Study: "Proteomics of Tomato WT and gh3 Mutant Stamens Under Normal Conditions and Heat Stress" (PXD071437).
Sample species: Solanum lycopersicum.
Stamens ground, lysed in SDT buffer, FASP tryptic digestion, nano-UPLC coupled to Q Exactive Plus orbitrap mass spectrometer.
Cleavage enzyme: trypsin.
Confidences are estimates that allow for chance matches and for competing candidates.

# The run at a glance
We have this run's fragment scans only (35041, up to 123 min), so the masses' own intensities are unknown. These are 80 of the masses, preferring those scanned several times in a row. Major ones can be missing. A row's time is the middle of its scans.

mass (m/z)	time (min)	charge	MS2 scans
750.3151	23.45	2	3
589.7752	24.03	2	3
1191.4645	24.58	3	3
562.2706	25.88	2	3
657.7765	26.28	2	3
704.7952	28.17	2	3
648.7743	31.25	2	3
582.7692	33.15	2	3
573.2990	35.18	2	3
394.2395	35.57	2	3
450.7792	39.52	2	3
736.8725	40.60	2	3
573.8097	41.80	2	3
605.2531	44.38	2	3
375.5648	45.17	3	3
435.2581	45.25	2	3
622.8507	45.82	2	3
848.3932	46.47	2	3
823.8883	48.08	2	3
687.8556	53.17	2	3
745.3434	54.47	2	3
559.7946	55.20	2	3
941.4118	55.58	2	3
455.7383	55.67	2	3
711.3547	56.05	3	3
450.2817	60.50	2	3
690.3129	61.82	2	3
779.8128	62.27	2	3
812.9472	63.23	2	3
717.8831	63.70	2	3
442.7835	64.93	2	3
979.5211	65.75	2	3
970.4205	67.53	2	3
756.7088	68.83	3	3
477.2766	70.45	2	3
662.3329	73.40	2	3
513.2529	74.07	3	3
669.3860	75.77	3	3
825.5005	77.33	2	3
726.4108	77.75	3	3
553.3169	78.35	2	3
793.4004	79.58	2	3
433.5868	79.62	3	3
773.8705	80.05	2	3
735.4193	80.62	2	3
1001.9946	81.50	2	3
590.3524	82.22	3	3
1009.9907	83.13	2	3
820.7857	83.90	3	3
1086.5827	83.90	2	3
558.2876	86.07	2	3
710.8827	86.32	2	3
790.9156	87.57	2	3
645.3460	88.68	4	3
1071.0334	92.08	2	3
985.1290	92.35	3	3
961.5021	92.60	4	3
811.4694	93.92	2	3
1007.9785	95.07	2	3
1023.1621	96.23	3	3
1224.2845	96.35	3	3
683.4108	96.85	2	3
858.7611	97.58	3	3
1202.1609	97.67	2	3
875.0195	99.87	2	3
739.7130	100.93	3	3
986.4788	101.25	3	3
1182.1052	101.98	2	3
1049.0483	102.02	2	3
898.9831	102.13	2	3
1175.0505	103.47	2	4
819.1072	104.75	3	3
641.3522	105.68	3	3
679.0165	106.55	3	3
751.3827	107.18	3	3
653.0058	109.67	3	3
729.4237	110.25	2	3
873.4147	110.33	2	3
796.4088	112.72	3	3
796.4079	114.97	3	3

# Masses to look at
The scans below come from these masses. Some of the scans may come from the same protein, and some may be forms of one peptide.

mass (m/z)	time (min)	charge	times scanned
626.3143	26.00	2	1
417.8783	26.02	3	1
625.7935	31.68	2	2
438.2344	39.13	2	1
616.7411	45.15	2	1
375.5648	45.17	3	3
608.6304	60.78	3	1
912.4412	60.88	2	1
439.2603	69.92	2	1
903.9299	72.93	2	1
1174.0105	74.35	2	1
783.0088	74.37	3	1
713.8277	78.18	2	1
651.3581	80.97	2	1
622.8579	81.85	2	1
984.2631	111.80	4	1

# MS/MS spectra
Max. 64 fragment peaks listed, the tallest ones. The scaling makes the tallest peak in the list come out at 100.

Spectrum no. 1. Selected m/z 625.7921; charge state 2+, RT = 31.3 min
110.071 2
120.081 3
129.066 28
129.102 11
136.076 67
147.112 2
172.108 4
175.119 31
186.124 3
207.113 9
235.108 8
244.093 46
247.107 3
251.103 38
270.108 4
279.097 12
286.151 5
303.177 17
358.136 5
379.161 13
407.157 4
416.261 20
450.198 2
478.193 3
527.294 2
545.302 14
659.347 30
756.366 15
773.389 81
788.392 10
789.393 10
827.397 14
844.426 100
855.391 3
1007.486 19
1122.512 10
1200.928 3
Plausible peptides:
1) GADYANNEIQR (prob. 99%)
Peak labels: 175.119: y1, 303.177: y2, 416.261: y3, 545.302: y4, 659.347: y5, 773.389: y6, 844.426: y7, 1007.486: y8, 1122.512: y9, 129.066: b2, 244.093: b3, 407.157: b4, 478.193: b5, 286.151: y2-NH3, 527.294: y4-H2O, 756.366: y6-NH3, 827.397: y7-NH3, 379.161: a4, 450.198: a5, 207.113: internal-YA-CO, 235.108: internal-YA, 251.103: internal-DY-CO, 279.097: internal-DY, 358.136: internal-NNE, 136.076: imm Y

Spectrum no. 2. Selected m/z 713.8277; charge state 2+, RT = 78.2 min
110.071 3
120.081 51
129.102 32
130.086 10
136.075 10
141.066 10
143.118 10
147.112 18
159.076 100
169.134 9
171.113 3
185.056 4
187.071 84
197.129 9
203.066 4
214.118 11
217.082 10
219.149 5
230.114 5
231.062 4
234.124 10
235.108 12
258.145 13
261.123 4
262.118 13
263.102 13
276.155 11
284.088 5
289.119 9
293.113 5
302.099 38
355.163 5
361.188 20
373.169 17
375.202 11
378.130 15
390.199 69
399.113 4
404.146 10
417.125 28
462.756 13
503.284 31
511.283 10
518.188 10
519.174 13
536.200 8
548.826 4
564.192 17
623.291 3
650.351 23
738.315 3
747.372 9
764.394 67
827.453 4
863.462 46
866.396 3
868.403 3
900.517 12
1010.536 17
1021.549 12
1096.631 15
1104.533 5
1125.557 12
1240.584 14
Plausible peptides:
1) DADDFVNFINEK (prob. 99%)
Peak labels: 147.112: y1, 276.155: y2, 390.199: y3, 503.284: y4, 650.351: y5, 764.394: y6, 863.462: y7, 1010.536: y8, 1125.557: y9, 1240.584: y10, 187.071: b2, 302.099: b3, 417.125: b4, 564.192: b5, 129.102: y1-H2O, 130.086: y1-NH3, 258.145: y2-H2O, 373.169: y3-NH3, 747.372: y6-NH3, 284.088: b3-H2O, 399.113: b4-H2O, 159.076: a2, 536.200: a5, 203.066: internal-DD-CO, 214.118: internal-VN, 231.062: internal-DD, 234.124: internal-NF-CO, 235.108: internal-DF-CO, 262.118: internal-NF, 263.102: internal-DF, 361.188: internal-FVN, 375.202: internal-NFI, 378.130: internal-DDF, 120.081: imm F

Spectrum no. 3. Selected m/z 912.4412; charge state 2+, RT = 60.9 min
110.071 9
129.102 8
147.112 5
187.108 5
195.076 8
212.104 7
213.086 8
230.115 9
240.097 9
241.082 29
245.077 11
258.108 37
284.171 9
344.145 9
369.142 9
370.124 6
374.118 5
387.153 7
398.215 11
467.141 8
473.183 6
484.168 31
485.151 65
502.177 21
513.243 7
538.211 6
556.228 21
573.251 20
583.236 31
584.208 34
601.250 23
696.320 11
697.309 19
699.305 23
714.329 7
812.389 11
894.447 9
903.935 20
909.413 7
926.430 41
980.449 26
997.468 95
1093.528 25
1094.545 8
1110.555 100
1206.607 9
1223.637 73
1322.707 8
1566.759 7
Plausible peptides:
1) QEEDVIIANLDADNHK (prob. 99%)
Peak labels: 147.112: y1, 284.171: y2, 398.215: y3, 513.243: y4, 699.305: y6, 812.389: y7, 926.430: y8, 997.468: y9, 1110.555: y10, 1223.637: y11, 1322.707: y12, 258.108: b2, 387.153: b3, 502.177: b4, 601.250: b5, 714.329: b6, 129.102: y1-H2O, 909.413: y8-NH3, 980.449: y9-NH3, 1093.528: y10-NH3, 1206.607: y11-NH3, 240.097: b2-H2O, 241.082: b2-NH3, 369.142: b3-H2O, 370.124: b3-NH3, 484.168: b4-H2O, 485.151: b4-NH3, 583.236: b5-H2O, 696.320: b6-H2O, 697.309: b6-NH3, 230.115: a2, 573.251: a5, 903.935: prec-NH3(2+), 245.077: internal-ED, 344.145: internal-EDV, 374.118: internal-EED, 110.071: imm H

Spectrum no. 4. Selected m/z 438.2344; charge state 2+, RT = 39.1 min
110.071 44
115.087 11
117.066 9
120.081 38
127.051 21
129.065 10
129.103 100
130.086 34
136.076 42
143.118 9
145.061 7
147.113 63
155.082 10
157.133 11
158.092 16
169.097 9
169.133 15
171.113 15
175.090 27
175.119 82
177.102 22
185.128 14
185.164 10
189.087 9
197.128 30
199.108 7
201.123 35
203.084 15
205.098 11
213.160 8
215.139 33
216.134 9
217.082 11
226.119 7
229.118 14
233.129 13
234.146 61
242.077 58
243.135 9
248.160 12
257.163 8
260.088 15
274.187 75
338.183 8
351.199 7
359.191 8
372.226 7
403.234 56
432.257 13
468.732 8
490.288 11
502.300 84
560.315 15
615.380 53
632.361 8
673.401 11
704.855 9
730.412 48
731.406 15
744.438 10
Plausible peptides: no peptide assigned

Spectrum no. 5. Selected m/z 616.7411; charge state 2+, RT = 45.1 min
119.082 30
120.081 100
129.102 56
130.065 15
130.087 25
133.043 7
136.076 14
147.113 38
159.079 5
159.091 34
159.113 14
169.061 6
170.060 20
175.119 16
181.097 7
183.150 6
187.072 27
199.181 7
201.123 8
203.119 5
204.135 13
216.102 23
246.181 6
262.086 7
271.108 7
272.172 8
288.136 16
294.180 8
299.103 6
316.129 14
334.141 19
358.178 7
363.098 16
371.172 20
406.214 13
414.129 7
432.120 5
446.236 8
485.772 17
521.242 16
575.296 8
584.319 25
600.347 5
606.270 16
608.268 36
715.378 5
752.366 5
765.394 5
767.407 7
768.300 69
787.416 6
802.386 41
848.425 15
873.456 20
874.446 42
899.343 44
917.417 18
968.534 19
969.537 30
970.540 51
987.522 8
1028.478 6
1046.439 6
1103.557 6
Plausible peptides:
1) EGFMC(cam)SDC(cam)VK (prob. 99%)
Peak labels: 147.113: y1, 246.181: y2, 406.214: y3, 521.242: y4, 608.268: y5, 768.300: y6, 899.343: y7, 187.072: b2, 334.141: b3, 129.102: y1-H2O, 130.087: y1-NH3, 169.061: b2-H2O, 316.129: b3-H2O, 159.079: a2, 363.098: internal-C(cam)SD, 120.081: imm F, 133.043: imm C(cam)

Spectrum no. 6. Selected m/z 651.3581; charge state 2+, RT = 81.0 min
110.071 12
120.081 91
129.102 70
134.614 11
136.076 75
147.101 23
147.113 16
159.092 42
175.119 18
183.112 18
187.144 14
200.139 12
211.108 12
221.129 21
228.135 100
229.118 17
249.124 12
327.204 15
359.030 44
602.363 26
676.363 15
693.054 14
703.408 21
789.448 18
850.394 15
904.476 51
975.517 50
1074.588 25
Plausible peptides:
1) LNVADIEATLSR (prob. 99%)
Peak labels: 175.119: y1, 676.363: y6, 789.448: y7, 904.476: y8, 975.517: y9, 1074.588: y10, 228.135: b2, 327.204: b3, 211.108: b2-NH3, 200.139: a2

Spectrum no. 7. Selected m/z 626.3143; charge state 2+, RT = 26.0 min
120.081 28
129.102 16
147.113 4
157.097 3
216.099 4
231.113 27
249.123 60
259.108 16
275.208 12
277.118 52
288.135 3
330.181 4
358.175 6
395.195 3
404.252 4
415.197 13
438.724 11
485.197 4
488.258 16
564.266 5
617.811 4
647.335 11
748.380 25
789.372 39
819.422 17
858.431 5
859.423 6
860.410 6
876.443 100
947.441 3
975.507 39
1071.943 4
Plausible peptides:
1) EFVGATNEEKK (prob. 99%)
Peak labels: 147.113: y1, 275.208: y2, 404.252: y3, 647.335: y5, 748.380: y6, 819.422: y7, 876.443: y8, 438.724: y8(2+), 975.507: y9, 488.258: y9(2+), 277.118: b2, 129.102: y1-H2O, 858.431: y8-H2O, 859.423: y8-NH3, 259.108: b2-H2O, 358.175: b3-H2O, 415.197: b4-H2O, 249.123: a2, 157.097: internal-VG, 216.099: internal-TN, 120.081: imm F
Likely co-fragmented peptide: FGTSAPQGSDASK [z=2] - 564.266: y6, 789.372: y8, 860.410: y9, 947.441: y10

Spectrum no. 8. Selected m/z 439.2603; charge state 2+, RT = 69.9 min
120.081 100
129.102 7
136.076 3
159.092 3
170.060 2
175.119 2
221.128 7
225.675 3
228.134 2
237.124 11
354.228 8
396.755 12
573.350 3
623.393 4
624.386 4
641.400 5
Plausible peptides:
1) KNILATFA (prob. 35%)
2) anything else (prob. 65%)
Peak labels: 237.124: y2, 641.400: b6, 623.393: b6-H2O, 228.134: internal-NI, 120.081: imm F

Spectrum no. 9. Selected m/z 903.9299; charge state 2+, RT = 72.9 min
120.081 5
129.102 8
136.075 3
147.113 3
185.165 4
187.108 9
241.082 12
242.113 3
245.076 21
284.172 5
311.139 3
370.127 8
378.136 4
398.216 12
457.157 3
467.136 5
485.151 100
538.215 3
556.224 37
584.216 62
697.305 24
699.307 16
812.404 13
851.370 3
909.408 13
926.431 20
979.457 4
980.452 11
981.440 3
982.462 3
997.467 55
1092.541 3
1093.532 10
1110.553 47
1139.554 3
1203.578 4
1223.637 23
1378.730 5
Compared with scan 3, the neutral mass is about 17.02 Da lighter. Recurring here: scan 3's y1, y2, y3, y6, y8, y9, y10 and y11. Shifted by that mass: scan 3's b2 to 241.082, b3 to 370.127, b4 to 485.151, b5 to 584.216, b6 to 697.305.
Plausible peptides:
1) (pyro)-QEEDVIIANLDADNHK (prob. 99%)
Peak labels: 147.113: y1, 284.172: y2, 398.216: y3, 699.307: y6, 926.431: y8, 997.467: y9, 1110.553: y10, 1223.637: y11, 241.082: b2, 370.127: b3, 485.151: b4, 584.216: b5, 697.305: b6, 129.102: y1-H2O, 909.408: y8-NH3, 979.457: y9-H2O, 980.452: y9-NH3, 1092.541: y10-H2O, 1093.532: y10-NH3, 467.136: b4-H2O, 457.157: a4, 556.224: a5, 245.076: internal-ED

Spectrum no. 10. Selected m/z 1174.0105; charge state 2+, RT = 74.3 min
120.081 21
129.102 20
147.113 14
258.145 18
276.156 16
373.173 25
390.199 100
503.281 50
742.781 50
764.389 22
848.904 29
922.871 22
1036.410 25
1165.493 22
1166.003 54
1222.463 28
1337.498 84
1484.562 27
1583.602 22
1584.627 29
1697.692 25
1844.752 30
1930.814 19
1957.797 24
Compared with scan 2, the neutral mass is about 920.37 Da heavier. Recurring here: scan 2's y1, y2, y3, y4 and y6. Moved by the same mass: scan 2's b3 to 1222.463 (b12 here), b4 to 1337.498 (b13 here), b5 to 1484.562 (b14 here).
Plausible peptides:
1) AGEDYDGGRDADDFVNFINEK (prob. 99%)
Peak labels: 147.113: y1, 276.156: y2, 390.199: y3, 503.281: y4, 764.389: y6, 848.904: y15(2+), 1036.410: b10, 1222.463: b12, 1337.498: b13, 1484.562: b14, 742.781: b14(2+), 1583.602: b15, 1697.692: b16, 1844.752: b17, 922.871: b17(2+), 1957.797: b18, 129.102: y1-H2O, 258.145: y2-H2O, 373.173: y3-NH3, 1165.493: prec-NH3(2+), 120.081: imm F, 1166.003: prec-NH3(2+) M+1

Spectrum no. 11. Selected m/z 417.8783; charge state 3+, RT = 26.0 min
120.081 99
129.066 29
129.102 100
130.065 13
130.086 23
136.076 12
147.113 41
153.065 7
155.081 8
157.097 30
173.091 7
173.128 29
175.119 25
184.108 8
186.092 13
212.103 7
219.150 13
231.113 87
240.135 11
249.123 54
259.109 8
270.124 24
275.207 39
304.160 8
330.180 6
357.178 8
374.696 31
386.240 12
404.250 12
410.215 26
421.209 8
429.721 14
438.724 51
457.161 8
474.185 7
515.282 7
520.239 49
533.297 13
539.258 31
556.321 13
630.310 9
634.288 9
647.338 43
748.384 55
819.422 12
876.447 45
Same neutral mass as scan 7, in a different charge state and at about the same time. Shared peaks include that scan's y1, y2, y3, y5, y6, y7, y8 and y8(2+).
Plausible peptides:
1) EFVGATNEEKK (prob. 99%)
Peak labels: 147.113: y1, 275.207: y2, 404.250: y3, 533.297: y4, 647.338: y5, 748.384: y6, 374.696: y6(2+), 819.422: y7, 410.215: y7(2+), 876.447: y8, 438.724: y8(2+), 129.102: y1-H2O, 130.086: y1-NH3, 386.240: y3-H2O, 515.282: y4-H2O, 630.310: y5-NH3, 429.721: y8-H2O(2+), 259.109: b2-H2O, 249.123: a2, 129.066: internal-GA, 155.081: internal-AT-H2O, 157.097: internal-VG, 173.091: internal-AT, 474.185: internal-TNEE, 120.081: imm F

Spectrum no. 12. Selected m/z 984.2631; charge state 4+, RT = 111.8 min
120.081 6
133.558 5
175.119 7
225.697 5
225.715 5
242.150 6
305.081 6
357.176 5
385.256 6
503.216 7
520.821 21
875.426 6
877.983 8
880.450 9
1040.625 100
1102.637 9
Plausible peptides:
1) LQDPSFLEEAQLIDVREPEEVAQASVPGFQILPLR (prob. 60%)
2) anything else (prob. 40%)
Peak labels: 175.119: y1, 385.256: y3, 1040.625: y9, 520.821: y9(2+), 242.150: b2, 357.176: b3, 120.081: imm F

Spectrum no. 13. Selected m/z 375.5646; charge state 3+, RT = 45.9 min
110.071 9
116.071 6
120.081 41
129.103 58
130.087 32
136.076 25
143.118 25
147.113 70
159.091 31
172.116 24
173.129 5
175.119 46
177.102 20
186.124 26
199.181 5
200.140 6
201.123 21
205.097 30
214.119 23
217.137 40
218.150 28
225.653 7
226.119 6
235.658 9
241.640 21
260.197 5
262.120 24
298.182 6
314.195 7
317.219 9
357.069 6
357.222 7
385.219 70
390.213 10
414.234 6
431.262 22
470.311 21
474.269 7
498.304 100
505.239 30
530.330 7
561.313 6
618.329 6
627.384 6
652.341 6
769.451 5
Plausible peptides:
1) LRDLPVNVAK (prob. 99%)
Peak labels: 147.113: y1, 218.150: y2, 317.219: y3, 431.262: y4, 530.330: y5, 627.384: y6, 314.195: y6(2+), 385.219: b3, 498.304: b4, 298.182: b5(2+), 129.103: y1-H2O, 130.087: y1-NH3, 200.140: y2-H2O, 201.123: y2-NH3, 414.234: y4-NH3, 357.222: a3, 470.311: a4

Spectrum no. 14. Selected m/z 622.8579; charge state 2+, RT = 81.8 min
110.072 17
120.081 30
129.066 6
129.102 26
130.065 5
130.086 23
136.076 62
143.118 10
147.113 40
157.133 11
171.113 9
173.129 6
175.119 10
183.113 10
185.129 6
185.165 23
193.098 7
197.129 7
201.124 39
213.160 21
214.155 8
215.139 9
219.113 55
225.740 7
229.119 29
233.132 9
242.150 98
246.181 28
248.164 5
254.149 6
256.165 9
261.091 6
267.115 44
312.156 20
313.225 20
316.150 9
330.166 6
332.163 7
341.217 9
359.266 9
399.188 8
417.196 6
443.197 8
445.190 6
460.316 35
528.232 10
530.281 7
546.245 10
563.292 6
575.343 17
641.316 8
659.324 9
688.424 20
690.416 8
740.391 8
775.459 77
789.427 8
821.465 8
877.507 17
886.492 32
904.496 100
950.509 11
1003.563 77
Plausible peptides:
1) AGIVESLDTLVK (prob. 99%)
Peak labels: 147.113: y1, 246.181: y2, 359.266: y3, 460.316: y4, 575.343: y5, 688.424: y6, 775.459: y7, 904.496: y8, 1003.563: y9, 129.066: b2, 242.150: b3, 341.217: b4, 129.102: y1-H2O, 130.086: y1-NH3, 886.492: y8-H2O, 214.155: a3, 313.225: a4, 143.118: internal-GI-CO, 171.113: internal-GI, 173.129: internal-SL-CO, 183.113: internal-SL-H2O, 185.165: internal-IV-CO, 197.129: internal-TL-H2O, 201.124: internal-SL, 213.160: internal-IV, 215.139: internal-TL, 229.119: internal-VE, 312.156: internal-ESL-H2O, 316.150: internal-VES, 330.166: internal-ESL, 417.196: internal-SLDT, 445.190: internal-ESLD

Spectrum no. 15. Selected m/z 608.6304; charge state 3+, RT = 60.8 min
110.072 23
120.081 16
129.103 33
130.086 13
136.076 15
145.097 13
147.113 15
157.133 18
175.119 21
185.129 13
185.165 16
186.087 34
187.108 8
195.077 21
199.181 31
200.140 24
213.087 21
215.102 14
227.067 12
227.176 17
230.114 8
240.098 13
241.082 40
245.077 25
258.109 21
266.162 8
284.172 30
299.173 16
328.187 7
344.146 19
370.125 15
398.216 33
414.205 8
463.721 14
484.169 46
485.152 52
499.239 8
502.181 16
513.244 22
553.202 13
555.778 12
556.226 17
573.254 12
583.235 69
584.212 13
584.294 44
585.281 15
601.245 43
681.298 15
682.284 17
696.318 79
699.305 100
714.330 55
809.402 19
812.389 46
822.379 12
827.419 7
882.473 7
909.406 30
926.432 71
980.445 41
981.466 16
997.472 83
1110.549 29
Same neutral mass as scan 3, in a different charge state and at about the same time. Recurring here: scan 3's y2, y3, y4, y6, y7, y8, y9 and y10.
Plausible peptides:
1) QEEDVIIANLDADNHK (prob. 99%)
Peak labels: 147.113: y1, 284.172: y2, 398.216: y3, 513.244: y4, 699.305: y6, 812.389: y7, 926.432: y8, 463.721: y8(2+), 997.472: y9, 499.239: y9(2+), 1110.549: y10, 555.778: y10(2+), 258.109: b2, 502.181: b4, 601.245: b5, 714.330: b6, 827.419: b7, 129.103: y1-H2O, 130.086: y1-NH3, 266.162: y2-H2O, 681.298: y6-H2O, 682.284: y6-NH3, 909.406: y8-NH3, 980.445: y9-NH3, 240.098: b2-H2O, 241.082: b2-NH3, 370.125: b3-NH3, 484.169: b4-H2O, 485.152: b4-NH3, 583.235: b5-H2O, 584.212: b5-NH3, 696.318: b6-H2O, 809.402: b7-H2O, 230.114: a2, 573.254: a5, 157.133: internal-IA-CO, 185.129: internal-IA, 186.087: internal-AN, 187.108: internal-DV-CO, 199.181: internal-II-CO, 215.102: internal-DV, 227.067: internal-ED-H2O, 227.176: internal-II, 245.077: internal-ED, 299.173: internal-IAN, 328.187: internal-DVI, 344.146: internal-EDV, 110.072: imm H

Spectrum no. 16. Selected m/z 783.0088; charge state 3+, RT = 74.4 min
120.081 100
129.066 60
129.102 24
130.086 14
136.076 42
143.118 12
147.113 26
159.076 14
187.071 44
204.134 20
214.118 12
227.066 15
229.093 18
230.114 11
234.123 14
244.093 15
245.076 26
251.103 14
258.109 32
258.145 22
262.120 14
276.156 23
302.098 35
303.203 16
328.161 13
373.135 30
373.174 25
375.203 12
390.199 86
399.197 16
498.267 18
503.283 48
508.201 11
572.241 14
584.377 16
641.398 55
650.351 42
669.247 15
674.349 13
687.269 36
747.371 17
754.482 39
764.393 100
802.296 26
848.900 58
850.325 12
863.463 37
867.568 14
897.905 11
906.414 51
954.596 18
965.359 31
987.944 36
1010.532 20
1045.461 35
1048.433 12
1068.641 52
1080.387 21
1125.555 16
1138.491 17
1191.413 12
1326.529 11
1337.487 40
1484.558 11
The same neutral mass as scan 10, in a different charge state and at about the same time. The peaks in common include that scan's b13, b14, y1, y2, y3, y4, y6 and y15(2+).
Plausible peptides:
1) AGEDYDGGRDADDFVNFINEK (prob. 99%)
Peak labels: 147.113: y1, 276.156: y2, 390.199: y3, 503.283: y4, 650.351: y5, 764.393: y6, 863.463: y7, 1010.532: y8, 1125.555: y9, 848.900: y15(2+), 906.414: y16(2+), 987.944: y17(2+), 1045.461: y18(2+), 1138.491: y20(2+), 129.066: b2, 258.109: b3, 373.135: b4, 1337.487: b13, 669.247: b13(2+), 1484.558: b14, 129.102: y1-H2O, 130.086: y1-NH3, 258.145: y2-H2O, 373.174: y3-NH3, 747.371: y6-NH3, 897.905: y16-NH3(2+), 230.114: a3, 159.076: internal-GE-CO, 187.071: internal-GE, 214.118: internal-VN, 227.066: internal-ED-H2O, 234.123: internal-NF-CO, 244.093: internal-NE, 245.076: internal-ED, 262.120: internal-NF, 302.098: internal-GED, 375.203: internal-NFI, 120.081: imm F, 136.076: imm Y
Likely co-fragmented peptide: AVNNVNSIIGPALVGK [z=2] - 204.134: y2, 303.203: y3, 399.197: b4, 498.267: b5, 584.377: y6, 641.398: y7, 754.482: y8, 867.568: y9, 954.596: y10, 1068.641: y11

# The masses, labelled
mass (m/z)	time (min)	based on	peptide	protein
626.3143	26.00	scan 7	EFVGATNEEKK	protein disulfide-isomerase (A0A3Q7ENV3)
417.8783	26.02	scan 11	EFVGATNEEKK	protein disulfide-isomerase (A0A3Q7ENV3)
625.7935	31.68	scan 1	GADYANNEIQR	protein disulfide-isomerase (A0A3Q7ENV3)
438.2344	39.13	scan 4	unlabelled	-
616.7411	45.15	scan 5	EGFMC(cam)SDC(cam)VK	Carboxypeptidase A inhibitor-like domain-containing protein (A0A3Q7FHU1)
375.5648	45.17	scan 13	LRDLPVNVAK	Carboxypeptidase A inhibitor-like domain-containing protein (A0A3Q7FHU1)
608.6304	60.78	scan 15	QEEDVIIANLDADNHK	protein disulfide-isomerase (A0A3Q7ENV3)
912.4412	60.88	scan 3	QEEDVIIANLDADNHK	protein disulfide-isomerase (A0A3Q7ENV3)
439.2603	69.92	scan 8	KNILATFA (only a guess)	protein disulfide-isomerase (A0A3Q7ENV3), if the peptide is right
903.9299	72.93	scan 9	(pyro)-QEEDVIIANLDADNHK	protein disulfide-isomerase (A0A3Q7ENV3)
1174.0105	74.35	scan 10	AGEDYDGGRDADDFVNFINEK	protein disulfide-isomerase (A0A3Q7ENV3)
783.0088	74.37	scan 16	AGEDYDGGRDADDFVNFINEK	protein disulfide-isomerase (A0A3Q7ENV3)
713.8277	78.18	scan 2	DADDFVNFINEK	protein disulfide-isomerase (A0A3Q7ENV3)
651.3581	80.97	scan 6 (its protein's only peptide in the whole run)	LNVADIEATLSR	J domain-containing protein (A0A3Q7JYD0) (rests on one peptide)
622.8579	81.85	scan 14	AGIVESLDTLVK	protein disulfide-isomerase (A0A3Q7ENV3)
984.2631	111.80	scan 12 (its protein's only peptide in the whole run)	LQDPSFLEEAQLIDVREPEEVAQASVPGFQILPLR (uncertain)	Peptidylprolyl isomerase (A0A3Q7JFQ5), if the peptide is right (rests on one peptide)

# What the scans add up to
- Scans 1, 2, 3, 7, 9, 10, 11, 14, 15 and 16: 6 peptides of protein disulfide-isomerase (LOC101244123, A0A3Q7ENV3). These scans cover residues 191-206, 229-249, 264-286 and 321-331 of its 359 residues. Scan 8 may belong here too.
- Scans 5 and 13: 2 peptides of Carboxypeptidase A inhibitor-like domain-containing protein (A0A3Q7FHU1). These scans cover residues 30-39 and 65-74 of its 83 residues.